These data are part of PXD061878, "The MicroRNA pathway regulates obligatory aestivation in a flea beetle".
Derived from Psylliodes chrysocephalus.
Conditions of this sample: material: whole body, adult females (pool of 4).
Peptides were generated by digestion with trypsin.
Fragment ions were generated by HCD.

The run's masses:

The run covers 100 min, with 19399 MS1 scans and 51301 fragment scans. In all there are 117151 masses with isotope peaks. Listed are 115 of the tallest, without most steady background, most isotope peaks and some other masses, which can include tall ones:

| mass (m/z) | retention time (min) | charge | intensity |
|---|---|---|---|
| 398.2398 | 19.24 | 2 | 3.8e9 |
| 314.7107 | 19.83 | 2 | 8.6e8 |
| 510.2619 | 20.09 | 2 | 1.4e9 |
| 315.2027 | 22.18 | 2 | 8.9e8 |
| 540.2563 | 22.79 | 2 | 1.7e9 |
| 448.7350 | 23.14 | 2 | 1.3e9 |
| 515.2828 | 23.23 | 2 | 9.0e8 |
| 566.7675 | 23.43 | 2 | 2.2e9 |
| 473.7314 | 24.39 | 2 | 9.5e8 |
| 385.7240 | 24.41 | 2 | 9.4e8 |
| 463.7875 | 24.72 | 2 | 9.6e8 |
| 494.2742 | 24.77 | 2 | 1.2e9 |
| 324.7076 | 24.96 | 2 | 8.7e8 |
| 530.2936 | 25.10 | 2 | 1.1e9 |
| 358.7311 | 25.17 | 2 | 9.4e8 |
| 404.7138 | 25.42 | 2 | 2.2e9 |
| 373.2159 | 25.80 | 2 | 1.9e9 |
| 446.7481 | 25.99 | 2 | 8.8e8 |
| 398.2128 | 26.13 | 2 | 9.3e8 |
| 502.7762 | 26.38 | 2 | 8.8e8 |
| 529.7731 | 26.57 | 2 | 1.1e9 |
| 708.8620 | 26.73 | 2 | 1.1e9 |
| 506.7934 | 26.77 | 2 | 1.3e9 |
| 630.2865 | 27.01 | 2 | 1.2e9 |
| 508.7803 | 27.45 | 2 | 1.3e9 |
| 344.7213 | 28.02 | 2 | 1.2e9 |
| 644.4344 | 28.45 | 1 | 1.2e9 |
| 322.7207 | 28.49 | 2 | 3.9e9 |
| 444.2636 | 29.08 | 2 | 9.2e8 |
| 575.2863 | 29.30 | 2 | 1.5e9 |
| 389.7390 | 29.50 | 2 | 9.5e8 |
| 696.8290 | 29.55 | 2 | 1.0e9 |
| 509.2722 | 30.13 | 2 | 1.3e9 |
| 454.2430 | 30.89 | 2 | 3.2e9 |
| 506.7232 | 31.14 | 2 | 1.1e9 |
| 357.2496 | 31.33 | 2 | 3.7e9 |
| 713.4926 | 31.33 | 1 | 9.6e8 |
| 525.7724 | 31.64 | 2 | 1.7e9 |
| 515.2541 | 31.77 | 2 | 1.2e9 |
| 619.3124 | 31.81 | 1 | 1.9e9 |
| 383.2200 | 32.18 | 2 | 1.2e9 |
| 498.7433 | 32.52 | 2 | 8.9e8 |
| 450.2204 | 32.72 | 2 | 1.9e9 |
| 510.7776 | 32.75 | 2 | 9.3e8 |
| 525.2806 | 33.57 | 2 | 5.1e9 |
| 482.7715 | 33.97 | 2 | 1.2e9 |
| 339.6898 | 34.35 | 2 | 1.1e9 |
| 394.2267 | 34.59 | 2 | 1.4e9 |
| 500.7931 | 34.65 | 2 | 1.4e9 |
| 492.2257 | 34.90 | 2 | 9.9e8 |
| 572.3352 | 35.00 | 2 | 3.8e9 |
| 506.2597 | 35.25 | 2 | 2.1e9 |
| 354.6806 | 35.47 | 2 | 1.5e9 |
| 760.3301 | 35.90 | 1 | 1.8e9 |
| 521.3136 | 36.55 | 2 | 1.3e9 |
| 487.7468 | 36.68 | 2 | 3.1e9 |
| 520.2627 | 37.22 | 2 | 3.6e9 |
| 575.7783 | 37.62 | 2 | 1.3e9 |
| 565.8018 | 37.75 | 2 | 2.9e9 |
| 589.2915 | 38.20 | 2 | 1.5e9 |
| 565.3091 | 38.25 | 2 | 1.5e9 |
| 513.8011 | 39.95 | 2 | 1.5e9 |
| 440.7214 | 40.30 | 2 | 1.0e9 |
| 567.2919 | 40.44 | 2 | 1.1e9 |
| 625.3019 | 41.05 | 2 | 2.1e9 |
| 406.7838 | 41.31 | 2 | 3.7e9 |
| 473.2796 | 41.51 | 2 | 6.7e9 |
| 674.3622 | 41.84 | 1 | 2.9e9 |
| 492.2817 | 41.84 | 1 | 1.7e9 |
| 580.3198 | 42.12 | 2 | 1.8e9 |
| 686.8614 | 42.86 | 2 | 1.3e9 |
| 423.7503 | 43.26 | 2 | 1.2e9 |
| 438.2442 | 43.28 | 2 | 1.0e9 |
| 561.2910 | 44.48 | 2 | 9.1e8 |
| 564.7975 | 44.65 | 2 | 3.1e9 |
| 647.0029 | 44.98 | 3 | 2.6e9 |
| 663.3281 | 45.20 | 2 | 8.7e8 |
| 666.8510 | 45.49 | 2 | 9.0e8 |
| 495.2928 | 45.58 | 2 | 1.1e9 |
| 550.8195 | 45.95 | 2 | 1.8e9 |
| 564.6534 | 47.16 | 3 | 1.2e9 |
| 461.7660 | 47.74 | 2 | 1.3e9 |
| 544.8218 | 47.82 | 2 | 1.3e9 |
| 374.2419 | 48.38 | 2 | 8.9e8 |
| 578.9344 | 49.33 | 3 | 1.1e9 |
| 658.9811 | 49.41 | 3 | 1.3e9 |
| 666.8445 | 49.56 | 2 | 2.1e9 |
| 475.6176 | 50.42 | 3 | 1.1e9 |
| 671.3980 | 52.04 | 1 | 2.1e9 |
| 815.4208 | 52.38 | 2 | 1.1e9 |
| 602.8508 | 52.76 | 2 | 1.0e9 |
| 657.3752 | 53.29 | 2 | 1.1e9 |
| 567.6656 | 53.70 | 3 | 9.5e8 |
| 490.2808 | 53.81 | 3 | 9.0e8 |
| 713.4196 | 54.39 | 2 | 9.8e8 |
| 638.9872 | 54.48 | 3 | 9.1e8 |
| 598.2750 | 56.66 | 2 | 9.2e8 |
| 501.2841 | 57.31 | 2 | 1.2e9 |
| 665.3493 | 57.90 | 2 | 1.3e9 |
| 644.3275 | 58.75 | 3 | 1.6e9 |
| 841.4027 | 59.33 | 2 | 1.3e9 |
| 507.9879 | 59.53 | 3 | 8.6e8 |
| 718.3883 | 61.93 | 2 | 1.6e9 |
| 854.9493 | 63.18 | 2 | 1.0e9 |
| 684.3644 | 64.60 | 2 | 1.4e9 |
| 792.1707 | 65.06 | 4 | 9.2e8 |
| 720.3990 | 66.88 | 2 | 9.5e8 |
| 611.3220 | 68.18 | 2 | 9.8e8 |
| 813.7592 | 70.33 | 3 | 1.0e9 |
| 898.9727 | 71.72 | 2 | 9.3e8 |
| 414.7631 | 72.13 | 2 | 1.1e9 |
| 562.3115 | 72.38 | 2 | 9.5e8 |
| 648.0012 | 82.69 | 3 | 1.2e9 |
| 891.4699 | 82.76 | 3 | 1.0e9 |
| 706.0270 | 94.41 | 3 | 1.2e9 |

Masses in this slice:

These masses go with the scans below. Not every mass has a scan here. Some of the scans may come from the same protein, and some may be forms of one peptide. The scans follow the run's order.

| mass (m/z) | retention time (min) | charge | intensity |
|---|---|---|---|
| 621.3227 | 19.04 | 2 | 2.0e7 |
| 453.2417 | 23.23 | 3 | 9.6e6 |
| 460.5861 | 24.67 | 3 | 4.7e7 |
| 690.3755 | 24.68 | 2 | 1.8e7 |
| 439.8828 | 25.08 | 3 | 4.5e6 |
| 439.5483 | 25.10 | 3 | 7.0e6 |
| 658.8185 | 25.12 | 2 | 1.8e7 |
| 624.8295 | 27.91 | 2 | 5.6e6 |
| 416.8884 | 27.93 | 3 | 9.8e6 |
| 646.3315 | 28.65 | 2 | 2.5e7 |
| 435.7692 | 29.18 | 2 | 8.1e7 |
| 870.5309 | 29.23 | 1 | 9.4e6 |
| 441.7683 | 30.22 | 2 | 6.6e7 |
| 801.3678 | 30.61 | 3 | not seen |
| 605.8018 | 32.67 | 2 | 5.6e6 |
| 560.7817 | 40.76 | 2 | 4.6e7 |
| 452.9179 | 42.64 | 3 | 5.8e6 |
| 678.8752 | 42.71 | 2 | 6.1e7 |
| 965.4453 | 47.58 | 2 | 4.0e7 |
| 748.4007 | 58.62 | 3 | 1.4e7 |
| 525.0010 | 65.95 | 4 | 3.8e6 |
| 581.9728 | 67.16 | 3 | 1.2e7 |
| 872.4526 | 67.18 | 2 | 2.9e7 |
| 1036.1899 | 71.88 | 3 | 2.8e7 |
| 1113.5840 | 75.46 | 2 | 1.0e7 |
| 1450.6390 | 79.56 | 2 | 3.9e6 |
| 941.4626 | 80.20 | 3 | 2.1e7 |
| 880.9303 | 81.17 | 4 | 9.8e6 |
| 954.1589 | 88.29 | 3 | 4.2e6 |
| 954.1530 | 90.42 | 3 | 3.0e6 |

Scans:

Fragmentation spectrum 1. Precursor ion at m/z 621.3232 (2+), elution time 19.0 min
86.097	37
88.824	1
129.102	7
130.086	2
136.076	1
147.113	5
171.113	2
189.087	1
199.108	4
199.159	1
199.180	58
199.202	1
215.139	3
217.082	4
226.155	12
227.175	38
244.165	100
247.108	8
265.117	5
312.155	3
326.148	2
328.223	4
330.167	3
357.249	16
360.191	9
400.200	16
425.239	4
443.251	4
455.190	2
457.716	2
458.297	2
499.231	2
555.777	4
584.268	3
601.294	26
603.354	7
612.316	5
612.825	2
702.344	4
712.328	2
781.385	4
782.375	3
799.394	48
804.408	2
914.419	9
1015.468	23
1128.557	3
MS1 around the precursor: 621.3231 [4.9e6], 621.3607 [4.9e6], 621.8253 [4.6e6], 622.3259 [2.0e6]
Proposed peptides:
* ILTDPTPNNEK, very strong
Protein: Sarcosine dehydrogenase (PSYICH_LOCUS4877, A0A9P0GBV2)
Matched peaks:
* 147.113 = y1
* 601.294 = y5
* 702.344 = y6
* 799.394 = y7
* 400.200 = y7^2
* 914.419 = y8
* 457.716 = y8^2
* 1015.468 = y9
* 1128.557 = y10
* 227.175 = b2
* 328.223 = b3
* 443.251 = b4
* 129.102 = y1-H2O
* 130.086 = y1-NH3
* 584.268 = y5-NH3
* 781.385 = y7-H2O
* 782.375 = y7-NH3
* 499.231 = y9-H2O^2
* 555.777 = y10-H2O^2
* 425.239 = b4-H2O
* 199.180 = a2
* 612.316 = precursor-H2O^2
* 171.113 = PT-CO internal
* 189.087 = TD-CO internal
* 199.108 = PT internal
* 215.139 = LT internal
* 217.082 = TD internal
* 312.155 = LTD-H2O internal
* 326.148 = PNN internal
* 330.167 = LTD internal
* 455.190 = PNNE internal
* 86.097 = immonium L/I

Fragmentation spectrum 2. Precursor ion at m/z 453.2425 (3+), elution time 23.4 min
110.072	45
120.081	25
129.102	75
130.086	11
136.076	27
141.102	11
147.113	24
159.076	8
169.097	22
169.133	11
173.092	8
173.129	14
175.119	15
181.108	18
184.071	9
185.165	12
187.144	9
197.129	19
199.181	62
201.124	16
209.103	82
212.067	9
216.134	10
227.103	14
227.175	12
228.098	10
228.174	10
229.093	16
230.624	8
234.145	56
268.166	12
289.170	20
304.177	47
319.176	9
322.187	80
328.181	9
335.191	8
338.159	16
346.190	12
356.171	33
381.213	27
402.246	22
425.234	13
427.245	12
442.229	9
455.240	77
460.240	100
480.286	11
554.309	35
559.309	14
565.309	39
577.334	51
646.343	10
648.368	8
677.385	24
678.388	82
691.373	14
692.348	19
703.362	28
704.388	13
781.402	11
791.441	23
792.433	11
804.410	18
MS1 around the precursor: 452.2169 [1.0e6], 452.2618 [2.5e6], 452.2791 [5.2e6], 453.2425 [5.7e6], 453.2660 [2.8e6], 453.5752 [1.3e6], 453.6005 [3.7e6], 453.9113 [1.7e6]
Proposed peptides:
* HAFVVTGSVPESK, very strong
Protein: Sarcosine dehydrogenase (PSYICH_LOCUS4877, A0A9P0GBV2)
Matched peaks:
* 147.113 = y1
* 234.145 = y2
* 460.240 = y4
* 230.624 = y4^2
* 559.309 = y5
* 646.343 = y6
* 703.362 = y7
* 804.410 = y8
* 209.103 = b2
* 356.171 = b3
* 455.240 = b4
* 554.309 = b5
* 328.181 = b6^2
* 129.102 = y1-H2O
* 130.086 = y1-NH3
* 216.134 = y2-H2O
* 173.092 = y3-H2O^2
* 442.229 = y4-H2O
* 338.159 = b3-H2O
* 319.176 = b6-H2O^2
* 781.402 = b8-H2O
* 181.108 = a2
* 427.245 = a4
* 159.076 = TG internal
* 169.133 = VP-CO internal
* 173.129 = VT-CO internal
* 197.129 = VP internal
* 201.124 = VT internal
* 227.103 = PE internal
* 110.072 = immonium H
* 120.081 = immonium F

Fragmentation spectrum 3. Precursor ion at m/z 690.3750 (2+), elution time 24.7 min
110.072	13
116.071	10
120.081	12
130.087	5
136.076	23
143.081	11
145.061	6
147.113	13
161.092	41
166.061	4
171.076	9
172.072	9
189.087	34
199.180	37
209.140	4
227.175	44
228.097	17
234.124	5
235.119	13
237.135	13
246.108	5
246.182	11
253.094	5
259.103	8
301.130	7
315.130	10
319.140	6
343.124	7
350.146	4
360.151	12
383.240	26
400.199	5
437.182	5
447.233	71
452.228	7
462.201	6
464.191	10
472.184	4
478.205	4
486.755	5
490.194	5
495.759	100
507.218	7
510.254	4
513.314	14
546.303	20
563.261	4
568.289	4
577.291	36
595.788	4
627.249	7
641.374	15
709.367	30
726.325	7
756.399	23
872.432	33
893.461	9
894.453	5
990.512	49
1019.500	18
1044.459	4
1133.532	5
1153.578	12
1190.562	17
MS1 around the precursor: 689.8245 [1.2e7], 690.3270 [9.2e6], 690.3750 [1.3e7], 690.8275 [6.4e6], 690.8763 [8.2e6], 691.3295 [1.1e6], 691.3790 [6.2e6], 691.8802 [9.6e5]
Proposed peptides:
* IIYPHDQPLAGR, very strong
Protein: Sarcosine dehydrogenase (PSYICH_LOCUS4877, A0A9P0GBV2)
Matched peaks:
* 513.314 = y5
* 641.374 = y6
* 756.399 = y7
* 893.461 = y8
* 447.233 = y8^2
* 990.512 = y9
* 495.759 = y9^2
* 1153.578 = y10
* 577.291 = y10^2
* 227.175 = b2
* 486.755 = y9-H2O^2
* 568.289 = y10-H2O^2
* 199.180 = a2
* 235.119 = PH internal
* 253.094 = HD internal
* 350.146 = PHD internal
* 478.205 = PHDQ internal
* 110.072 = immonium H
* 136.076 = immonium Y

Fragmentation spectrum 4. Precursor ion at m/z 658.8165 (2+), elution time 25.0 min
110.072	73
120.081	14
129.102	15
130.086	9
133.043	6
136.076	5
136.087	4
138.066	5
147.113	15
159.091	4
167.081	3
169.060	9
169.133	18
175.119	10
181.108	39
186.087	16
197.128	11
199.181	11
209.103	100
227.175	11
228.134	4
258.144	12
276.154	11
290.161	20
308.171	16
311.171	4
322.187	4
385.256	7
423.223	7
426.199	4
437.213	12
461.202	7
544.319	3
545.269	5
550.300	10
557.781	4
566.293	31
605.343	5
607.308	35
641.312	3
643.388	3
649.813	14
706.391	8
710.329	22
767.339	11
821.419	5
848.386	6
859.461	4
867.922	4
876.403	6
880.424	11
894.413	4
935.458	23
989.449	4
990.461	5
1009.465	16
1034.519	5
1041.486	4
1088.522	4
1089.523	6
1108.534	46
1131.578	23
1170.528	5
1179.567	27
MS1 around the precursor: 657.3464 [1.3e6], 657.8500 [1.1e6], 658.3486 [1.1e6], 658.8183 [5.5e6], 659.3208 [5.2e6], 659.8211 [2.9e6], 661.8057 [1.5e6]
Proposed peptides:
* HAVELC[+57.0215]PSFEK, very strong
Protein: Sarcosine dehydrogenase (PSYICH_LOCUS4877, A0A9P0GBV2)
Matched peaks:
* 147.113 = y1
* 276.154 = y2
* 423.223 = y3
* 607.308 = y5
* 767.339 = y6
* 880.424 = y7
* 1009.465 = y8
* 1108.534 = y9
* 1179.567 = y10
* 209.103 = b2
* 308.171 = b3
* 437.213 = b4
* 550.300 = b5
* 710.329 = b6
* 894.413 = b8
* 1041.486 = b9
* 1170.528 = b10
* 129.102 = y1-H2O
* 130.086 = y1-NH3
* 258.144 = y2-H2O
* 290.161 = b3-H2O
* 876.403 = b8-H2O
* 181.108 = a2
* 649.813 = precursor-H2O^2
* 461.202 = PSFE internal
* 110.072 = immonium H
* 120.081 = immonium F
* 133.043 = immonium C(cam)
Likely co-fragmented peptide: GQPVNDTGYPIR [z=2] - y1 175.119, b2 186.087, y3 385.256, y5 605.343, y6 706.391, y7 821.419, y8 935.458, y9 1034.519, y10 1131.578

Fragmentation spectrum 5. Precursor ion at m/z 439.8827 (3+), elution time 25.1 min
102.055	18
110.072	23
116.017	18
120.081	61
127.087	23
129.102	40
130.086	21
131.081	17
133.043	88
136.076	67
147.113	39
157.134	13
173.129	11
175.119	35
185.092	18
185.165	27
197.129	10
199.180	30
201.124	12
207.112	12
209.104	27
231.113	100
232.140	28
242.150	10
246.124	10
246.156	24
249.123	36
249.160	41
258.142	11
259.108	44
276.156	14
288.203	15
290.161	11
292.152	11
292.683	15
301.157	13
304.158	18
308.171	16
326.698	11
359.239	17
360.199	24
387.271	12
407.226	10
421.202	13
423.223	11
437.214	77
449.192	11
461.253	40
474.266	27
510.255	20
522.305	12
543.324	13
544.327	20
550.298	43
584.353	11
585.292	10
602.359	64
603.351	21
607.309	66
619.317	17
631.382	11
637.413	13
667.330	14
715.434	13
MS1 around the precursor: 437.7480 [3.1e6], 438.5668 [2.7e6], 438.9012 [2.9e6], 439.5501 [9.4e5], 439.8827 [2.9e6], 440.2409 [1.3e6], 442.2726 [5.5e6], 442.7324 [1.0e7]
Proposed peptides:
* HAVELC[+57.0215]PSFEK selected as M+1, very strong
Protein: Sarcosine dehydrogenase (PSYICH_LOCUS4877, A0A9P0GBV2)
Matched peaks:
* 147.113 = y1
* 276.156 = y2
* 423.223 = y3
* 510.255 = y4
* 607.309 = y5
* 304.158 = y5^2
* 209.104 = b2
* 308.171 = b3
* 437.214 = b4
* 550.298 = b5
* 129.102 = y1-H2O
* 130.086 = y1-NH3
* 258.142 = y2-H2O
* 290.161 = b3-H2O
* 522.305 = a5
* 102.055 = immonium E
* 110.072 = immonium H
* 120.081 = immonium F
* 133.043 = immonium C(cam)

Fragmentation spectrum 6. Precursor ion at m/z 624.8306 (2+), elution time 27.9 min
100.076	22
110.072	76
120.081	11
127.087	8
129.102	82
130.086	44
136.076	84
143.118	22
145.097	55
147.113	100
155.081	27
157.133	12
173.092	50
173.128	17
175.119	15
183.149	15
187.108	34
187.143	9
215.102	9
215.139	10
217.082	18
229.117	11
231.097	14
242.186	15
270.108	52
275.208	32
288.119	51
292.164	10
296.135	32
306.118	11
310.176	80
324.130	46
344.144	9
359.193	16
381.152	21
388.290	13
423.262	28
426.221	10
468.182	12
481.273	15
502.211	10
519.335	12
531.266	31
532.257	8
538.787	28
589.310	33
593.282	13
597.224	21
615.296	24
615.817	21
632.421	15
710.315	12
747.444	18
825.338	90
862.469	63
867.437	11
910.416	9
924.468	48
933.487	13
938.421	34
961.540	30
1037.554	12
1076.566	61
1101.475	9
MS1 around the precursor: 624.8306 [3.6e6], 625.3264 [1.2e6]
Proposed peptides:
* ATDVDDLMLKK, very strong
Protein: Sarcosine dehydrogenase (PSYICH_LOCUS4877, A0A9P0GBV2)
Matched peaks:
* 147.113 = y1
* 275.208 = y2
* 388.290 = y3
* 519.335 = y4
* 632.421 = y5
* 747.444 = y6
* 862.469 = y7
* 961.540 = y8
* 481.273 = y8^2
* 1076.566 = y9
* 538.787 = y9^2
* 589.310 = y10^2
* 173.092 = b2
* 288.119 = b3
* 502.211 = b5
* 129.102 = y1-H2O
* 130.086 = y1-NH3
* 155.081 = b2-H2O
* 270.108 = b3-H2O
* 145.097 = a2
* 344.144 = DDL internal

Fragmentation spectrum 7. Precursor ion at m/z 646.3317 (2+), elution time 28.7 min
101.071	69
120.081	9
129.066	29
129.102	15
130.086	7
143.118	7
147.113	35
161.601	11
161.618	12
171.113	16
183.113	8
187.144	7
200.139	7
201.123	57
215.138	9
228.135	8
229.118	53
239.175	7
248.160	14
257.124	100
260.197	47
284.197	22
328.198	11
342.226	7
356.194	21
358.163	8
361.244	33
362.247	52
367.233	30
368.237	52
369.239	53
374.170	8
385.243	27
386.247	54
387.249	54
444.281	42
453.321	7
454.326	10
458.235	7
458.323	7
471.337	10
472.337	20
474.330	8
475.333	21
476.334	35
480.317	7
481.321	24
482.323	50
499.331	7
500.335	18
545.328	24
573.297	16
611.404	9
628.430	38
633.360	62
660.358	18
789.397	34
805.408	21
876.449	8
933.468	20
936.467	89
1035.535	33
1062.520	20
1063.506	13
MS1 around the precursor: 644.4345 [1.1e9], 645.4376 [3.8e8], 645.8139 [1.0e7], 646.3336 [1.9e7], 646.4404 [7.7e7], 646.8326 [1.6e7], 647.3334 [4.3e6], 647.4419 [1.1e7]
Proposed peptides:
* GAQVFEDTPVTK, very strong
Protein: Sarcosine dehydrogenase (PSYICH_LOCUS4877, A0A9P0GBV2)
Matched peaks:
* 147.113 = y1
* 248.160 = y2
* 444.281 = y4
* 545.328 = y5
* 660.358 = y6
* 789.397 = y7
* 936.467 = y8
* 1035.535 = y9
* 129.066 = b2
* 257.124 = b3
* 356.194 = b4
* 129.102 = y1-H2O
* 130.086 = y1-NH3
* 573.297 = y10-H2O^2
* 101.071 = a2
* 328.198 = a4
* 120.081 = immonium F

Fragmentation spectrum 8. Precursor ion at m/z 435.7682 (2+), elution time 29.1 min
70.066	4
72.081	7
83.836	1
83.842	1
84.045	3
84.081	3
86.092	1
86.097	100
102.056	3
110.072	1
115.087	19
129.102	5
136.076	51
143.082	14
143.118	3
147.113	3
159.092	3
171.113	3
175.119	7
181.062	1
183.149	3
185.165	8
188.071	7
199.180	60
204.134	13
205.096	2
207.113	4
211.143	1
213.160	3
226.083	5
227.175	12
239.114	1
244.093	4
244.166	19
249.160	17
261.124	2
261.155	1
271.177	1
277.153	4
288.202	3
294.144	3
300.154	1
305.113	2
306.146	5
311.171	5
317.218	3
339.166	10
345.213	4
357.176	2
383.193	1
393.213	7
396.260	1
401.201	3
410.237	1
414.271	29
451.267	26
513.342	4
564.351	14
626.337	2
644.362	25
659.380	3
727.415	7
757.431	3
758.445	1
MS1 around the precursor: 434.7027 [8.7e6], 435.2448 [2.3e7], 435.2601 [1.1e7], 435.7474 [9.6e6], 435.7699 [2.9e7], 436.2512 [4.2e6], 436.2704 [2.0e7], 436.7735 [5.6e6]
Proposed peptides:
* IIGIETPK, strong
Protein: Sarcosine dehydrogenase (PSYICH_LOCUS4877, A0A9P0GBV2)
Matched peaks:
* 147.113 = y1
* 244.166 = y2
* 345.213 = y3
* 644.362 = y6
* 227.175 = b2
* 129.102 = y1-H2O
* 199.180 = a2
* 143.118 = IG-CO internal
* 171.113 = IG internal
* 300.154 = GIE internal
* 401.201 = GIET internal
* 70.066 = immonium P
* 84.045 = immonium E-H2O
* 84.081 = immonium K-NH3
* 86.097 = immonium L/I
* 102.056 = immonium E
Likely co-fragmented peptide: AAYIYIR [z=2] - b2 143.082, y1 175.119, y2 288.202, b3 306.146, y3 451.267, y4 564.351, y5 727.415

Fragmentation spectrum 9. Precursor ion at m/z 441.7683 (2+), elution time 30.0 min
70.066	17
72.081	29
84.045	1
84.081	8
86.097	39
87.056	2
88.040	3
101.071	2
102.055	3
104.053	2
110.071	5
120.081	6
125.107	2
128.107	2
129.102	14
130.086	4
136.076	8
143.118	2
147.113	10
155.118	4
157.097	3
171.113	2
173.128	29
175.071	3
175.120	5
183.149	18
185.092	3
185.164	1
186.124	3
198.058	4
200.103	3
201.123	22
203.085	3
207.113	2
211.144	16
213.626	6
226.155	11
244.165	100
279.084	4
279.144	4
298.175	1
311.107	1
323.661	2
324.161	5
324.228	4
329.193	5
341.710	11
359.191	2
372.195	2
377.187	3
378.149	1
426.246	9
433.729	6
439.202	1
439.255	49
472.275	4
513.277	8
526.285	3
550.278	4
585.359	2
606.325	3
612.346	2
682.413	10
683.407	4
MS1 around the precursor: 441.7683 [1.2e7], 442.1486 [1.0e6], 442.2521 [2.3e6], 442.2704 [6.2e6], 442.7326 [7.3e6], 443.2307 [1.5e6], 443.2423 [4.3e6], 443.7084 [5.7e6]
Proposed peptides:
* LSPILDPK, very strong
Protein: Sarcosine dehydrogenase (PSYICH_LOCUS4877, A0A9P0GBV2)
Matched peaks:
* 147.113 = y1
* 244.165 = y2
* 359.191 = y3
* 472.275 = y4
* 585.359 = y5
* 682.413 = y6
* 341.710 = y6^2
* 201.123 = b2
* 298.175 = b3
* 129.102 = y1-H2O
* 130.086 = y1-NH3
* 226.155 = y2-H2O
* 173.128 = a2
* 157.097 = SP-CO internal
* 183.149 = PI-CO internal
* 185.092 = SP internal
* 211.144 = PI internal
* 324.228 = PIL internal
* 439.255 = PILD internal
* 70.066 = immonium P
* 84.081 = immonium K-NH3
* 86.097 = immonium L/I
* 88.040 = immonium D

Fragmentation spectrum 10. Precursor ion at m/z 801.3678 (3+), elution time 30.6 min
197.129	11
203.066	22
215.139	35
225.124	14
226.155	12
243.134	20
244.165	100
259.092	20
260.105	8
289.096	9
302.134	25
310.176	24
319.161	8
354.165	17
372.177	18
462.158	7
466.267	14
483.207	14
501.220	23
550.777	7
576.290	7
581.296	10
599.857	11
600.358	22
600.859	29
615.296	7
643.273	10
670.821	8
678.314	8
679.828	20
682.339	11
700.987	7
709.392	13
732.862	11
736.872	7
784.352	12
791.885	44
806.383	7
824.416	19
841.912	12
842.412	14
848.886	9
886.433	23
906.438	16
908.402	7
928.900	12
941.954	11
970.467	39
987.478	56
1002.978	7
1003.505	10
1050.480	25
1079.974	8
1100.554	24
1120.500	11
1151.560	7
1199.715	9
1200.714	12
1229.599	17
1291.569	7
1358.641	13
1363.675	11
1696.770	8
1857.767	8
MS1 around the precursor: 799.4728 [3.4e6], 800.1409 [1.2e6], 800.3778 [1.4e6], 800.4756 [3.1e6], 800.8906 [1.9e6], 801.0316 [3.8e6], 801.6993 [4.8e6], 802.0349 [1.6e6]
Proposed peptides:
* SDVC[+57.0215]GAEAFTPDHKPIMGEDPK selected as M+1, very strong
Protein: Sarcosine dehydrogenase (PSYICH_LOCUS4877, A0A9P0GBV2)
Matched peaks:
* 244.165 = y2
* 886.433 = y8
* 576.290 = y10^2
* 1363.675 = y12
* 682.339 = y12^2
* 732.862 = y13^2
* 841.912 = y15^2
* 906.438 = y16^2
* 941.954 = y17^2
* 970.467 = y18^2
* 1050.480 = y19^2
* 203.066 = b2
* 302.134 = b3
* 226.155 = y2-H2O
* 289.096 = C[+57.0215]GA internal
* 643.273 = PIMGED internal
* 842.412 = y15^2 13C

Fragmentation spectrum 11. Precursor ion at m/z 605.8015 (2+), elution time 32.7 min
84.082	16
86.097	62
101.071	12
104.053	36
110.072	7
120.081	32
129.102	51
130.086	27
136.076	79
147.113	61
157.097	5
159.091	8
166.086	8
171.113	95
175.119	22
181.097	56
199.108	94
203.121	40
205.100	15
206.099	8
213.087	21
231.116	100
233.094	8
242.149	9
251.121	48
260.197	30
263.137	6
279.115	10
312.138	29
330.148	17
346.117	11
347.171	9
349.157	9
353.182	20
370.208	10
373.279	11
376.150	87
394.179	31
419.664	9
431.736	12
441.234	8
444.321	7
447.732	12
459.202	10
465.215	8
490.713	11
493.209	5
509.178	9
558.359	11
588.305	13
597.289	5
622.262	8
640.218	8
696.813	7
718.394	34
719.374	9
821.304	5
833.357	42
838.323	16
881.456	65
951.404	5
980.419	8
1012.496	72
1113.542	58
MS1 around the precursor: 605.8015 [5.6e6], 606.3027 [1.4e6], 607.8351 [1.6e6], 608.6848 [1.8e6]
Proposed peptides:
* PTMYC[+57.0215]NALIK, very strong
Protein: Sarcosine dehydrogenase (PSYICH_LOCUS4877, A0A9P0GBV2)
Matched peaks:
* 147.113 = y1
* 260.197 = y2
* 373.279 = y3
* 444.321 = y4
* 558.359 = y5
* 718.394 = y6
* 881.456 = y7
* 441.234 = y7^2
* 1012.496 = y8
* 1113.542 = y9
* 199.108 = b2
* 330.148 = b3
* 493.209 = b4
* 838.323 = b7
* 951.404 = b8
* 129.102 = y1-H2O
* 130.086 = y1-NH3
* 181.097 = b2-H2O
* 312.138 = b3-H2O
* 821.304 = b7-NH3
* 171.113 = a2
* 465.215 = a4
* 597.289 = precursor-NH3^2
* 205.100 = TM-CO internal
* 233.094 = TM internal
* 346.117 = C[+57.0215]NA internal
* 459.202 = C[+57.0215]NAL internal
* 509.178 = YC[+57.0215]NA internal
* 84.082 = immonium K-NH3
* 86.097 = immonium L/I
* 104.053 = immonium M
* 136.076 = immonium Y

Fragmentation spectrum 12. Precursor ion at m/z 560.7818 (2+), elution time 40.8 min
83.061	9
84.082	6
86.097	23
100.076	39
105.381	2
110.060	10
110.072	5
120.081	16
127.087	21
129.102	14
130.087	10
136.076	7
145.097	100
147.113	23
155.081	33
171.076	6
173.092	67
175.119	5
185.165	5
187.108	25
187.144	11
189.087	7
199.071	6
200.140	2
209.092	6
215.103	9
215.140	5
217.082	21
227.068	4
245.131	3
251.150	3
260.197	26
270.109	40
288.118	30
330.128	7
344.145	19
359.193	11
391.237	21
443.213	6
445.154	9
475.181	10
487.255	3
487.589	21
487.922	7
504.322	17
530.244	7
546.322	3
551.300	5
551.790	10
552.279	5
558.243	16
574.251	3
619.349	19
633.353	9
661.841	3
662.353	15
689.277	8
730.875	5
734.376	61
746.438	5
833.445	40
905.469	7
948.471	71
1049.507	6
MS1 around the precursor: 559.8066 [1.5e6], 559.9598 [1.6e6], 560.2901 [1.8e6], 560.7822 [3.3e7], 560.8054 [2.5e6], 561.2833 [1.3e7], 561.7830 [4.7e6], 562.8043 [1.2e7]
Relative to scan 6, this peptide measures about 128.10 Da lighter. Shared peaks include scan 6's b2, b3 and y1. Shifted by that mass: that scan's y3 to 260.197 (y2 here), y4 to 391.237 (y3 here), y5 to 504.322 (y4 here), y6 to 619.349 (y5 here), y7 to 734.376 (y6 here).
Proposed peptides:
* ATDVDDLMLK, very strong
Protein: Sarcosine dehydrogenase (PSYICH_LOCUS4877, A0A9P0GBV2)
Matched peaks:
* 147.113 = y1
* 260.197 = y2
* 391.237 = y3
* 504.322 = y4
* 619.349 = y5
* 734.376 = y6
* 833.445 = y7
* 948.471 = y8
* 173.092 = b2
* 288.118 = b3
* 129.102 = y1-H2O
* 130.087 = y1-NH3
* 155.081 = b2-H2O
* 270.109 = b3-H2O
* 145.097 = a2
* 187.108 = DV-CO internal
* 189.087 = TD-CO internal
* 199.071 = TD-H2O internal
* 215.103 = DV internal
* 217.082 = TD internal
* 245.131 = LM internal
* 330.128 = DVD internal
* 344.145 = DDL internal
* 443.213 = VDDL internal
* 445.154 = DVDD internal
* 84.082 = immonium K-NH3
* 86.097 = immonium L/I

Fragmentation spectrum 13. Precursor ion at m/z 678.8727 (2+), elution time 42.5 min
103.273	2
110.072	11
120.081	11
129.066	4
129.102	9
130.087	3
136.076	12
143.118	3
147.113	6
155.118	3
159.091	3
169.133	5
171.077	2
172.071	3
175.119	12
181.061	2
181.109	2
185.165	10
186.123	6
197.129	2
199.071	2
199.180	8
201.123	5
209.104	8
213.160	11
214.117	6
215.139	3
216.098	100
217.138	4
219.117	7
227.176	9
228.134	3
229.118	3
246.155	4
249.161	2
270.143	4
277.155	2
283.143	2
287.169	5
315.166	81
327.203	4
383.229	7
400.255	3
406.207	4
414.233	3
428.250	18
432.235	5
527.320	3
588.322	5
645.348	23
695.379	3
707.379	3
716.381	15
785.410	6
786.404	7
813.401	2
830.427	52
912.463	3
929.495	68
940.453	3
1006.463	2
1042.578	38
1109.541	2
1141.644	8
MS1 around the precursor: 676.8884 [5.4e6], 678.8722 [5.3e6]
Proposed peptides:
* TNVIVNAGGVWAR, very strong
Protein: Sarcosine dehydrogenase (PSYICH_LOCUS4877, A0A9P0GBV2)
Matched peaks:
* 175.119 = y1
* 246.155 = y2
* 432.235 = y3
* 588.322 = y5
* 645.348 = y6
* 716.381 = y7
* 830.427 = y8
* 929.495 = y9
* 1042.578 = y10
* 1141.644 = y11
* 216.098 = b2
* 315.166 = b3
* 428.250 = b4
* 527.320 = b5
* 813.401 = y8-NH3
* 912.463 = y9-NH3
* 199.071 = b2-NH3
* 287.169 = a3
* 400.255 = a4
* 129.066 = AG internal
* 185.165 = VI-CO internal
* 186.123 = NV-CO internal
* 213.160 = VI internal
* 214.117 = NV internal
* 327.203 = NVI internal
* 159.091 = immonium W

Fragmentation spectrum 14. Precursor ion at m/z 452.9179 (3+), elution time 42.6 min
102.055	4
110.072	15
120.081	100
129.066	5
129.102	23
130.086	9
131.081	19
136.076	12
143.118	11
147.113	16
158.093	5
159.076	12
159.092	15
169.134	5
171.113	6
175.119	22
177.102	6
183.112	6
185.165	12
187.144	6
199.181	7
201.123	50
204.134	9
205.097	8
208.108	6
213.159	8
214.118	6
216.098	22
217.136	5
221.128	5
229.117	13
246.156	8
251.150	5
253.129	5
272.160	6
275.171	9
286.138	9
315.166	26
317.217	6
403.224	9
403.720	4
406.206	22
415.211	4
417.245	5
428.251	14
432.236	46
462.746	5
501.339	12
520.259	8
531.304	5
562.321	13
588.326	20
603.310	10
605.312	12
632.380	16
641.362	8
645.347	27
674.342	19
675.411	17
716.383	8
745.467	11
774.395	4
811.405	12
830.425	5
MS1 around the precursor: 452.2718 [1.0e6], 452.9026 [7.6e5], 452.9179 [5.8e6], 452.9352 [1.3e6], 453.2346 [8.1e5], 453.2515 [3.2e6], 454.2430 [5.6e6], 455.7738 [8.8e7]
Same neutral mass as scan 13, in a different charge state and at about the same time. The peaks in common include that scan's b4, y1, y2, y3, y5, y6, y7 and y8.
Proposed peptides:
* TNVIVNAGGVWAR, very strong
Protein: Sarcosine dehydrogenase (PSYICH_LOCUS4877, A0A9P0GBV2)
Matched peaks:
* 175.119 = y1
* 246.156 = y2
* 432.236 = y3
* 531.304 = y4
* 588.326 = y5
* 645.347 = y6
* 716.383 = y7
* 830.425 = y8
* 216.098 = b2
* 315.166 = b3
* 428.251 = b4
* 641.362 = b6
* 158.093 = y1-NH3
* 415.211 = y3-NH3
* 208.108 = y3-NH3^2
* 214.118 = GGV internal
* 159.092 = immonium W

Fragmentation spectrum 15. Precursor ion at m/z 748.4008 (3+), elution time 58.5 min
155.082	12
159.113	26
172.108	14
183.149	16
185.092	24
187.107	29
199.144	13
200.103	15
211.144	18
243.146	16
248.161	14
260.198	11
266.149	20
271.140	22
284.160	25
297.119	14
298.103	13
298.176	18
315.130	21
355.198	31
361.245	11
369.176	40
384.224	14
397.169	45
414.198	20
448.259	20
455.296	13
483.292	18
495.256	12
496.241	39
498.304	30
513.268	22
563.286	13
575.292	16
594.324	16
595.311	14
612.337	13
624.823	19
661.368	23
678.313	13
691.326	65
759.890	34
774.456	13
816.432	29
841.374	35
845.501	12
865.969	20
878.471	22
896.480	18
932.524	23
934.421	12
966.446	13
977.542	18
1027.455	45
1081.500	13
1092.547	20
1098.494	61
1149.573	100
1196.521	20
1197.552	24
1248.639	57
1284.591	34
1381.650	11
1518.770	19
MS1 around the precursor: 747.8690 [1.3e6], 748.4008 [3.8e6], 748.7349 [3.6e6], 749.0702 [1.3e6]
Proposed peptides:
* QADVVVLGGGVVGC[+57.0215]SALYHLTK, very strong
Protein: Sarcosine dehydrogenase (PSYICH_LOCUS4877, A0A9P0GBV2)
Matched peaks:
* 248.161 = y2
* 361.245 = y3
* 498.304 = y4
* 661.368 = y5
* 774.456 = y6
* 932.524 = y8
* 1092.547 = y9
* 1149.573 = y10
* 575.292 = y10^2
* 1248.639 = y11
* 624.823 = y11^2
* 1518.770 = y15
* 759.890 = y15^2
* 816.432 = y16^2
* 865.969 = y17^2
* 200.103 = b2
* 315.130 = b3
* 414.198 = b4
* 513.268 = b5
* 612.337 = b6
* 896.480 = b10
* 297.119 = b3-H2O
* 298.103 = b3-NH3
* 397.169 = b4-NH3
* 495.256 = b5-H2O
* 496.241 = b5-NH3
* 594.324 = b6-H2O
* 595.311 = b6-NH3
* 878.471 = b10-H2O
* 977.542 = b11-H2O
* 172.108 = a2
* 199.144 = VV internal
* 271.140 = GGGV internal

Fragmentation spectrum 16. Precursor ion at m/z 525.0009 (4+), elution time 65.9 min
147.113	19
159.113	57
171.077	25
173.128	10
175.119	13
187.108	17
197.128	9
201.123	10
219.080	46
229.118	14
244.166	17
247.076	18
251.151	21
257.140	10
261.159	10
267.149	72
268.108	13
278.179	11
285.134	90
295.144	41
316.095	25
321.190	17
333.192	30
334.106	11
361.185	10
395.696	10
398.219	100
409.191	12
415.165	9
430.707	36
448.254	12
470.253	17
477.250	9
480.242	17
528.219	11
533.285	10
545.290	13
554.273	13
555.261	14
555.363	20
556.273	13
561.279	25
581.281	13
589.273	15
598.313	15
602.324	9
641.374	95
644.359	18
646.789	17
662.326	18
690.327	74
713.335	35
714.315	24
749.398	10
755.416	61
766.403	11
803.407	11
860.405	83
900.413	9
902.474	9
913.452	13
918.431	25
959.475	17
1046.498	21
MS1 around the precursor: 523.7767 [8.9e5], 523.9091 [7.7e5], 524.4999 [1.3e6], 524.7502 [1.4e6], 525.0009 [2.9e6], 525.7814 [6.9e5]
Proposed peptides:
* FHLYELDMSVFDQHWK selected as M+2, very strong
Protein: Sarcosine dehydrogenase (PSYICH_LOCUS4877, A0A9P0GBV2)
Matched peaks:
* 147.113 = y1
* 333.192 = y2
* 470.253 = y3
* 598.313 = y4
* 713.335 = y5
* 860.405 = y6
* 430.707 = y6^2
* 959.475 = y7
* 480.242 = y7^2
* 1046.498 = y8
* 589.273 = y9^2
* 646.789 = y10^2
* 285.134 = b2
* 398.219 = b3
* 561.279 = b4
* 690.327 = b5
* 803.407 = b6
* 918.431 = b7
* 581.281 = y4-NH3
* 900.413 = b7-H2O
* 257.140 = a2
* 533.285 = a4
* 662.326 = a5
* 159.113 = SV-CO internal
* 187.108 = SV internal
* 201.123 = LD-CO internal
* 219.080 = MS internal
* 229.118 = LD internal
* 247.076 = DM internal
* 251.151 = HL internal
* 316.095 = DMS-H2O internal
* 334.106 = DMS internal
* 528.219 = FDQH internal

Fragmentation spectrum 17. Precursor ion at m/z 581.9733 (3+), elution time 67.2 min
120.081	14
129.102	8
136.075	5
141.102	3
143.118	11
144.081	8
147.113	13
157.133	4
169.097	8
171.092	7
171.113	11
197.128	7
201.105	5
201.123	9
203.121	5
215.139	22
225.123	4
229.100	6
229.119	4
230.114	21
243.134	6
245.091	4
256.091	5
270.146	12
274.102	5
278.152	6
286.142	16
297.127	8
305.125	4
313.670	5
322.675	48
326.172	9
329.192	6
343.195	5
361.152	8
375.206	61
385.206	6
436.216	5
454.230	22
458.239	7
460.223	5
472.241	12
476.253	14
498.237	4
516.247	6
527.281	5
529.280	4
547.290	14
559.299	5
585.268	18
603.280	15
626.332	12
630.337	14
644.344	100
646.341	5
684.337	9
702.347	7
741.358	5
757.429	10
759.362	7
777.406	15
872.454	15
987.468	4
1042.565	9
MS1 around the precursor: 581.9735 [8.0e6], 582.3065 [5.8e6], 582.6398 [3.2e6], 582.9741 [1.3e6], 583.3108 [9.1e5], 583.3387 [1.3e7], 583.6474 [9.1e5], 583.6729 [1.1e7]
Proposed peptides:
* EITQMVGLDLPATPMK, very strong
Protein: Sarcosine dehydrogenase (PSYICH_LOCUS4877, A0A9P0GBV2)
Matched peaks:
* 147.113 = y1
* 278.152 = y2
* 375.206 = y3
* 476.253 = y4
* 547.290 = y5
* 644.344 = y6
* 322.675 = y6^2
* 757.429 = y7
* 1042.565 = y10
* 243.134 = b2
* 472.241 = b4
* 603.280 = b5
* 702.347 = b6
* 759.362 = b7
* 872.454 = b8
* 129.102 = y1-H2O
* 458.239 = y4-H2O
* 230.114 = y4-NH3^2
* 529.280 = y5-H2O
* 626.332 = y6-H2O
* 313.670 = y6-H2O^2
* 225.123 = b2-H2O
* 326.172 = b3-H2O
* 454.230 = b4-H2O
* 585.268 = b5-H2O
* 684.337 = b6-H2O
* 741.358 = b7-H2O
* 215.139 = a2
* 141.102 = PA-CO internal
* 143.118 = GL-CO internal
* 169.097 = PA internal
* 171.113 = GL internal
* 201.105 = PM-CO internal
* 201.123 = LD-CO internal
* 229.100 = PM internal
* 229.119 = LD internal
* 270.146 = PAT internal
* 286.142 = GLD internal
* 343.195 = ITQ internal
* 361.152 = TQM internal
* 385.206 = VGLD internal
* 460.223 = TQMV internal
* 498.237 = PATPM internal

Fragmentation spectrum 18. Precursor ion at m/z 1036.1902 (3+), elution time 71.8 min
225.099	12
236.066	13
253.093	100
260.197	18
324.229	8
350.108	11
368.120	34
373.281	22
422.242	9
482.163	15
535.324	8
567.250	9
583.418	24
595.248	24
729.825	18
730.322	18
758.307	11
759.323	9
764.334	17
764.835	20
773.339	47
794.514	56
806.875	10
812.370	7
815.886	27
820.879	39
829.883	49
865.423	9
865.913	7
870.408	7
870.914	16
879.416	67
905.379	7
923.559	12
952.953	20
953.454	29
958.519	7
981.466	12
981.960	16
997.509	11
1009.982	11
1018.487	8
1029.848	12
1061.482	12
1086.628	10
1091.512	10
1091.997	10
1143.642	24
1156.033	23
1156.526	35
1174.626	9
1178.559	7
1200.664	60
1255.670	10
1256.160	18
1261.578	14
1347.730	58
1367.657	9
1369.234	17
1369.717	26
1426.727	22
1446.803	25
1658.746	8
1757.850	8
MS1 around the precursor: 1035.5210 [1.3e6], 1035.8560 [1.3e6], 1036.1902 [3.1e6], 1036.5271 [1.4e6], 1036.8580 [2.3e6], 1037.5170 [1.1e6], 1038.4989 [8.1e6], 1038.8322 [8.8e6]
Proposed peptides:
* DHDGGLYFRPQGDSIVFGGYEPNPILLK selected as M+2, very strong
Protein: Sarcosine dehydrogenase (PSYICH_LOCUS4877, A0A9P0GBV2)
Matched peaks:
* 260.197 = y2
* 373.281 = y3
* 583.418 = y5
* 794.514 = y7
* 923.559 = y8
* 1086.628 = y9
* 1143.642 = y10
* 1200.664 = y11
* 1347.730 = y12
* 1446.803 = y13
* 1255.670 = y22^2
* 1369.234 = y25^2
* 1426.727 = y26^2
* 253.093 = b2
* 368.120 = b3
* 482.163 = b5
* 595.248 = b6
* 758.307 = b7
* 905.379 = b8
* 1061.482 = b9
* 729.825 = b13^2
* 773.339 = b14^2
* 1658.746 = b15
* 829.883 = b15^2
* 879.416 = b16^2
* 952.953 = b17^2
* 981.466 = b18^2
* 1009.982 = b19^2
* 1091.512 = b20^2
* 1156.033 = b21^2
* 1261.578 = b23^2
* 350.108 = b3-H2O
* 764.334 = b14-H2O^2
* 764.835 = b14-NH3^2
* 820.879 = b15-H2O^2
* 870.408 = b16-H2O^2
* 870.914 = b16-NH3^2
* 225.099 = a2
* 567.250 = a6
* 730.322 = a7
* 1029.848 = precursor-NH3^3
* 324.229 = PIL internal
* 422.242 = PNPI internal
* 535.324 = PNPIL internal
* 953.454 = b17^2 13C
* 981.960 = b18^2 13C
* 1156.526 = b21^2 13C

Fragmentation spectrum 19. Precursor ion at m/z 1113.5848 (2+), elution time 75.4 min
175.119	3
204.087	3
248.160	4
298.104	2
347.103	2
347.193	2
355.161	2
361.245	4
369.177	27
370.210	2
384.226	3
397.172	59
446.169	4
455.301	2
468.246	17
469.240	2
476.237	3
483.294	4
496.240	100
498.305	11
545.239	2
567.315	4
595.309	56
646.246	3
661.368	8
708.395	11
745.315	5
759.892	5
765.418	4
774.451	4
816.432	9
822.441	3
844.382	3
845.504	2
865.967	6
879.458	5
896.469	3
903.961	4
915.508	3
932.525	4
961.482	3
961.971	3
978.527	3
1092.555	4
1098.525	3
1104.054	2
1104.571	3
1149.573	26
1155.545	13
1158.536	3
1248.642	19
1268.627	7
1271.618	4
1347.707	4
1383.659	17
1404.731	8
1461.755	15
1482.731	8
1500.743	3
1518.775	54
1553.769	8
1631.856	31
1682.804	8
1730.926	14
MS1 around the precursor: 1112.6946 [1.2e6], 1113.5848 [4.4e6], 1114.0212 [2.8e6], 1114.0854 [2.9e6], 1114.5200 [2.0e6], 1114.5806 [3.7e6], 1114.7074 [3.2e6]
Compared with scan 15, the neutral mass is about 17.03 Da lighter. The peaks in common include scan 15's y8, y9, y10, y11, y15, y15^2, y16^2 and y17^2. Moved by the same mass: that scan's b3 to 298.104, b4 to 397.172, b5 to 496.240, b6 to 595.309, b10 to 879.458.
Proposed peptides:
* [-17.0265]-QADVVVLGGGVVGC[+57.0215]SALYHLTK, very strong
Protein: Sarcosine dehydrogenase (PSYICH_LOCUS4877, A0A9P0GBV2)
Matched peaks:
* 248.160 = y2
* 361.245 = y3
* 498.305 = y4
* 661.368 = y5
* 774.451 = y6
* 932.525 = y8
* 1092.555 = y9
* 1149.573 = y10
* 1248.642 = y11
* 1347.707 = y12
* 1404.731 = y13
* 1461.755 = y14
* 1518.775 = y15
* 759.892 = y15^2
* 1631.856 = y16
* 816.432 = y16^2
* 1730.926 = y17
* 865.967 = y17^2
* 915.508 = y18^2
* 298.104 = b3
* 397.172 = b4
* 496.240 = b5
* 595.309 = b6
* 708.395 = b7
* 765.418 = b8
* 822.441 = b9
* 879.458 = b10
* 978.527 = b11
* 369.177 = a4
* 468.246 = a5
* 567.315 = a6
* 1104.571 = precursor-H2O^2
Likely co-fragmented peptide: VGEC[+57.0215]VEAVDLGSDTFC[+57.0215]SLIR [z=2] - y1 175.119, b4 446.169, b5 545.239, b7 745.315, y7 896.469, y9 1098.525, y10 1155.545, y11 1268.627, y12 1383.659, y13 1482.731, y14 1553.769, y15 1682.804

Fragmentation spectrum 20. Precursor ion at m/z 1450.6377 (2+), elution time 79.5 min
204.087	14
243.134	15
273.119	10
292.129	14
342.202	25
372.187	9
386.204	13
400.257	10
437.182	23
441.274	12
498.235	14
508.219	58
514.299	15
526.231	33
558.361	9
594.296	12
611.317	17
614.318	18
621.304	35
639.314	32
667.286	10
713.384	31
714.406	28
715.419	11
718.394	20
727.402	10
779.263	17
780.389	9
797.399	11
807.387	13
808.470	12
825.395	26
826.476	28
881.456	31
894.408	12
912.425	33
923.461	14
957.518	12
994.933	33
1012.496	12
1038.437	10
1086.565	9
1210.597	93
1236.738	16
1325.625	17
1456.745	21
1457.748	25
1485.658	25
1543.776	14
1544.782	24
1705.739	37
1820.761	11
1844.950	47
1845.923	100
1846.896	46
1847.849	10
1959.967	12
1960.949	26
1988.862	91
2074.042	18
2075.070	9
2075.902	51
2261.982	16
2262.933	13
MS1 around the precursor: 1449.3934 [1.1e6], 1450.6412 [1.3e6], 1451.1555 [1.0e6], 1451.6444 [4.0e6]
Against scan 11, the neutral mass is about 1689.67 Da heavier. Shared peaks include that scan's y5, y6, y7 and y8.
Proposed peptides:
* SFYGALWSPADGYC[+57.0215]DPTMYC[+57.0215]NALIK, very strong
Protein: Sarcosine dehydrogenase (PSYICH_LOCUS4877, A0A9P0GBV2)
Matched peaks:
* 558.361 = y5
* 718.394 = y6
* 881.456 = y7
* 1012.496 = y8
* 1210.597 = y10
* 1325.625 = y11
* 1485.658 = y12
* 1705.739 = y14
* 1820.761 = y15
* 1988.862 = y17
* 994.933 = y17^2
* 2075.902 = y18
* 2261.982 = y19
* 526.231 = b5
* 639.314 = b6
* 825.395 = b7
* 912.425 = b8
* 437.182 = b4-H2O
* 508.219 = b5-H2O
* 621.304 = b6-H2O
* 807.387 = b7-H2O
* 894.408 = b8-H2O
* 498.235 = a5
* 611.317 = a6
* 797.399 = a7
* 292.129 = YGA internal

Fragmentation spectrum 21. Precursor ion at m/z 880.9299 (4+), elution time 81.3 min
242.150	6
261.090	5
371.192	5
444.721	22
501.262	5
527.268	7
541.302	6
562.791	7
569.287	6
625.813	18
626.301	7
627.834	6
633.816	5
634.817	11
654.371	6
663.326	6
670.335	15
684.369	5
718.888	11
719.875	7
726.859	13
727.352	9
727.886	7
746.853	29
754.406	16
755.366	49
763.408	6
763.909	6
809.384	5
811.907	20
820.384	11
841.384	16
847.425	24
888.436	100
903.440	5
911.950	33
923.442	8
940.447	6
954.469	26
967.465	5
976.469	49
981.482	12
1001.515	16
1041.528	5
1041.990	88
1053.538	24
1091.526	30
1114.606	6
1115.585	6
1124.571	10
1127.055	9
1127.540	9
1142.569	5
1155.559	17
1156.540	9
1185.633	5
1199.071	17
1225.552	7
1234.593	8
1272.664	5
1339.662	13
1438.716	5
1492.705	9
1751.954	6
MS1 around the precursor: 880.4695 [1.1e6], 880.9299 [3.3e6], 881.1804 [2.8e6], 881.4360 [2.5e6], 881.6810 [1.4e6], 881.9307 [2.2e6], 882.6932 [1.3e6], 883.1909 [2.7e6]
Proposed peptides:
* IDQFHEALVASGAVMEEALGWERPAYFVNDR, very strong
Protein: Sarcosine dehydrogenase (PSYICH_LOCUS4877, A0A9P0GBV2)
Matched peaks:
* 981.482 = y8
* 569.287 = y9^2
* 633.816 = y10^2
* 726.859 = y11^2
* 755.366 = y12^2
* 811.907 = y13^2
* 847.425 = y14^2
* 911.950 = y15^2
* 976.469 = y16^2
* 1041.990 = y17^2
* 1091.526 = y18^2
* 1127.055 = y19^2
* 1155.559 = y20^2
* 1199.071 = y21^2
* 1234.593 = y22^2
* 841.384 = b7
* 954.469 = b8
* 1053.538 = b9
* 527.268 = b9^2
* 1124.571 = b10
* 562.791 = b10^2
* 634.817 = b12^2
* 1339.662 = b13
* 670.335 = b13^2
* 1438.716 = b14
* 719.875 = b14^2
* 903.440 = b25^3
* 1492.705 = y12-NH3
* 746.853 = y12-NH3^2
* 967.465 = y16-H2O^2
* 625.813 = b12-H2O^2
* 626.301 = b12-NH3^2
* 242.150 = ALG internal
* 261.090 = ME internal
* 371.192 = EALG internal

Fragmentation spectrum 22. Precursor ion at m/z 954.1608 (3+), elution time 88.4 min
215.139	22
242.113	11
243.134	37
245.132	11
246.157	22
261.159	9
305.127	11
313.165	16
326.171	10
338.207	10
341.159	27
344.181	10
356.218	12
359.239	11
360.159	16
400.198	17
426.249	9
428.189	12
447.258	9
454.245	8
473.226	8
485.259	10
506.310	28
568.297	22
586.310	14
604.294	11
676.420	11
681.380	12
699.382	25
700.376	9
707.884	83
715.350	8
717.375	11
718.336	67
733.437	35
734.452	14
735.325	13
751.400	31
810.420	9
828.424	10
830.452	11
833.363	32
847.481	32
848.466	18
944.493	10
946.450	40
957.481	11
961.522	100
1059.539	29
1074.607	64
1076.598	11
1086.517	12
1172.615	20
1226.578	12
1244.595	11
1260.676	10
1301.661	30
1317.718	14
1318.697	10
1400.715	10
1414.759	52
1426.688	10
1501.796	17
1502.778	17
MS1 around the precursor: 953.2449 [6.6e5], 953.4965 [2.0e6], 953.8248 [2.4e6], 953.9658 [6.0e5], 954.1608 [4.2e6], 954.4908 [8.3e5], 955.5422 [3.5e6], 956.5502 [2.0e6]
Proposed peptides:
* ELLETLEEETGISPGWINNGGIFIAR selected as M+2, very strong
Protein: Sarcosine dehydrogenase (PSYICH_LOCUS4877, A0A9P0GBV2)
Matched peaks:
* 246.157 = y2
* 359.239 = y3
* 506.310 = y4
* 676.420 = y6
* 733.437 = y7
* 847.481 = y8
* 961.522 = y9
* 1074.607 = y10
* 1260.676 = y11
* 1317.718 = y12
* 1414.759 = y13
* 707.884 = y13^2
* 1501.796 = y14
* 751.400 = y14^2
* 243.134 = b2
* 356.218 = b3
* 485.259 = b4
* 586.310 = b5
* 957.481 = b8
* 1086.517 = b9
* 1244.595 = b11
* 830.452 = y8-NH3
* 944.493 = y9-NH3
* 338.207 = b3-H2O
* 568.297 = b5-H2O
* 681.380 = b6-H2O
* 810.420 = b7-H2O
* 1226.578 = b11-H2O
* 1426.688 = b13-H2O
* 215.139 = a2
* 242.113 = SPG internal
* 261.159 = IF internal
* 326.171 = LET-H2O internal
* 341.159 = PGW internal
* 344.181 = LET internal
* 454.245 = PGWI internal
* 473.226 = ETLE internal

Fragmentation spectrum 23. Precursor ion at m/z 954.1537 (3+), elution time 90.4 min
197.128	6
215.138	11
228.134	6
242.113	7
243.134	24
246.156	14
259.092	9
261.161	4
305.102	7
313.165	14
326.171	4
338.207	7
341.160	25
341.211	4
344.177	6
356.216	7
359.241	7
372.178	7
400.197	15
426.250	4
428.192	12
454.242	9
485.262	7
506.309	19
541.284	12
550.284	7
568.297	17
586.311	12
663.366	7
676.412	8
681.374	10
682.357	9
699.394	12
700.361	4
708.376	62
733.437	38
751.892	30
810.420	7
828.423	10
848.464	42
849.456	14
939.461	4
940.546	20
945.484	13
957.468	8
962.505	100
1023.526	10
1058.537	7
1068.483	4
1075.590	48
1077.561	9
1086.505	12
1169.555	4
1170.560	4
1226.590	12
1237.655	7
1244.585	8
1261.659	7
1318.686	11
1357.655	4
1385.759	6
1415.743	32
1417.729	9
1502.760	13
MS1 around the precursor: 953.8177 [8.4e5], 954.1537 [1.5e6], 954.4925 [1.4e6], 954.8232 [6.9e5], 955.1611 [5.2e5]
Proposed peptides:
* ELLETLEEETGISPGWINN[+0.9840]GGIFIAR selected as M+1, strong
Protein: Sarcosine dehydrogenase (PSYICH_LOCUS4877, A0A9P0GBV2)
Matched peaks:
* 246.156 = y2
* 359.241 = y3
* 506.309 = y4
* 676.412 = y6
* 733.437 = y7
* 848.464 = y8
* 962.505 = y9
* 1075.590 = y10
* 1261.659 = y11
* 1318.686 = y12
* 1415.743 = y13
* 708.376 = y13^2
* 1502.760 = y14
* 751.892 = y14^2
* 243.134 = b2
* 356.216 = b3
* 485.262 = b4
* 586.311 = b5
* 699.394 = b6
* 957.468 = b8
* 1244.585 = b11
* 945.484 = y9-NH3
* 338.207 = b3-H2O
* 568.297 = b5-H2O
* 681.374 = b6-H2O
* 810.420 = b7-H2O
* 939.461 = b8-H2O
* 1169.555 = b10-H2O
* 1226.590 = b11-H2O
* 215.138 = a2
* 228.134 = IN internal
* 242.113 = SPG internal
* 259.092 = EE internal
* 261.161 = IF internal
* 341.160 = PGW internal
* 372.178 = LEE internal
* 428.192 = SPGW internal
* 454.242 = PGWI internal
* 1170.560 = b10-H2O 13C

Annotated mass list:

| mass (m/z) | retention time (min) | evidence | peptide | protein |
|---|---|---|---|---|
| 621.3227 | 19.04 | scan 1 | ILTDPTPNNEK | Sarcosine dehydrogenase (A0A9P0GBV2) |
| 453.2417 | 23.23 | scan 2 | HAFVVTGSVPESK | Sarcosine dehydrogenase (A0A9P0GBV2) |
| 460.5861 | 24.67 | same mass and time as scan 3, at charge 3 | IIYPHDQPLAGR | Sarcosine dehydrogenase (A0A9P0GBV2) |
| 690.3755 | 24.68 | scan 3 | IIYPHDQPLAGR | Sarcosine dehydrogenase (A0A9P0GBV2) |
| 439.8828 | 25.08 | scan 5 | HAVELC[+57.0215]PSFEK selected as M+1 | Sarcosine dehydrogenase (A0A9P0GBV2) |
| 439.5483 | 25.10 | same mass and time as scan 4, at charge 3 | HAVELC[+57.0215]PSFEK | Sarcosine dehydrogenase (A0A9P0GBV2) |
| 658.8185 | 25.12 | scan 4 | HAVELC[+57.0215]PSFEK | Sarcosine dehydrogenase (A0A9P0GBV2) |
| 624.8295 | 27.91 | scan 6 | ATDVDDLMLKK | Sarcosine dehydrogenase (A0A9P0GBV2) |
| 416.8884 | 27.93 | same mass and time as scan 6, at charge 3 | ATDVDDLMLKK | Sarcosine dehydrogenase (A0A9P0GBV2) |
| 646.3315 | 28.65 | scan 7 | GAQVFEDTPVTK | Sarcosine dehydrogenase (A0A9P0GBV2) |
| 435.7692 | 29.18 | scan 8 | IIGIETPK | Sarcosine dehydrogenase (A0A9P0GBV2) |
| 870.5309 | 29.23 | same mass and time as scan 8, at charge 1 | IIGIETPK | Sarcosine dehydrogenase (A0A9P0GBV2) |
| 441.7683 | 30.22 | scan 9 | LSPILDPK | Sarcosine dehydrogenase (A0A9P0GBV2) |
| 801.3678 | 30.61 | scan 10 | SDVC[+57.0215]GAEAFTPDHKPIMGEDPK selected as M+1 | Sarcosine dehydrogenase (A0A9P0GBV2) |
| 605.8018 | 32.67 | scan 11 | PTMYC[+57.0215]NALIK | Sarcosine dehydrogenase (A0A9P0GBV2) |
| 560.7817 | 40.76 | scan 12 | ATDVDDLMLK | Sarcosine dehydrogenase (A0A9P0GBV2) |
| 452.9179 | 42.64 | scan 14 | TNVIVNAGGVWAR | Sarcosine dehydrogenase (A0A9P0GBV2) |
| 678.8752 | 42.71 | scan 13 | TNVIVNAGGVWAR | Sarcosine dehydrogenase (A0A9P0GBV2) |
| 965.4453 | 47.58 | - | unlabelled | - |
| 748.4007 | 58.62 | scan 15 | QADVVVLGGGVVGC[+57.0215]SALYHLTK | Sarcosine dehydrogenase (A0A9P0GBV2) |
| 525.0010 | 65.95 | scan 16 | FHLYELDMSVFDQHWK selected as M+2 | Sarcosine dehydrogenase (A0A9P0GBV2) |
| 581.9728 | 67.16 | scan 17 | EITQMVGLDLPATPMK | Sarcosine dehydrogenase (A0A9P0GBV2) |
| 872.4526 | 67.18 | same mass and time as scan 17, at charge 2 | EITQMVGLDLPATPMK | Sarcosine dehydrogenase (A0A9P0GBV2) |
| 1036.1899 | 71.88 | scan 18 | DHDGGLYFRPQGDSIVFGGYEPNPILLK selected as M+2 | Sarcosine dehydrogenase (A0A9P0GBV2) |
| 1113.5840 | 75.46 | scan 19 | [-17.0265]-QADVVVLGGGVVGC[+57.0215]SALYHLTK | Sarcosine dehydrogenase (A0A9P0GBV2) |
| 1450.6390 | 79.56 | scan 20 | SFYGALWSPADGYC[+57.0215]DPTMYC[+57.0215]NALIK | Sarcosine dehydrogenase (A0A9P0GBV2) |
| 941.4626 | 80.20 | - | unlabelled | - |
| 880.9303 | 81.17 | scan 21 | IDQFHEALVASGAVMEEALGWERPAYFVNDR | Sarcosine dehydrogenase (A0A9P0GBV2) |
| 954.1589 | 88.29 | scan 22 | ELLETLEEETGISPGWINNGGIFIAR selected as M+2 | Sarcosine dehydrogenase (A0A9P0GBV2) |
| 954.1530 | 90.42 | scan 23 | ELLETLEEETGISPGWINN[+0.9840]GGIFIAR selected as M+1 | Sarcosine dehydrogenase (A0A9P0GBV2) |

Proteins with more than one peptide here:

- Scans 1, 2, 3, 4, 5, 6, 7, 8, 9, 10, 11, 12, 13, 14, 15, 16, 17, 18, 19, 20, 21, 22 and 23: 19 peptides of Sarcosine dehydrogenase (PSYICH_LOCUS4877, A0A9P0GBV2). These scans cover residues 36-57, 87-97, 100-125, 158-190, 196-218, 220-227, 232-273, 280-307, 314-340, 345-366, 437-448 and 452-482 of its 894 residues.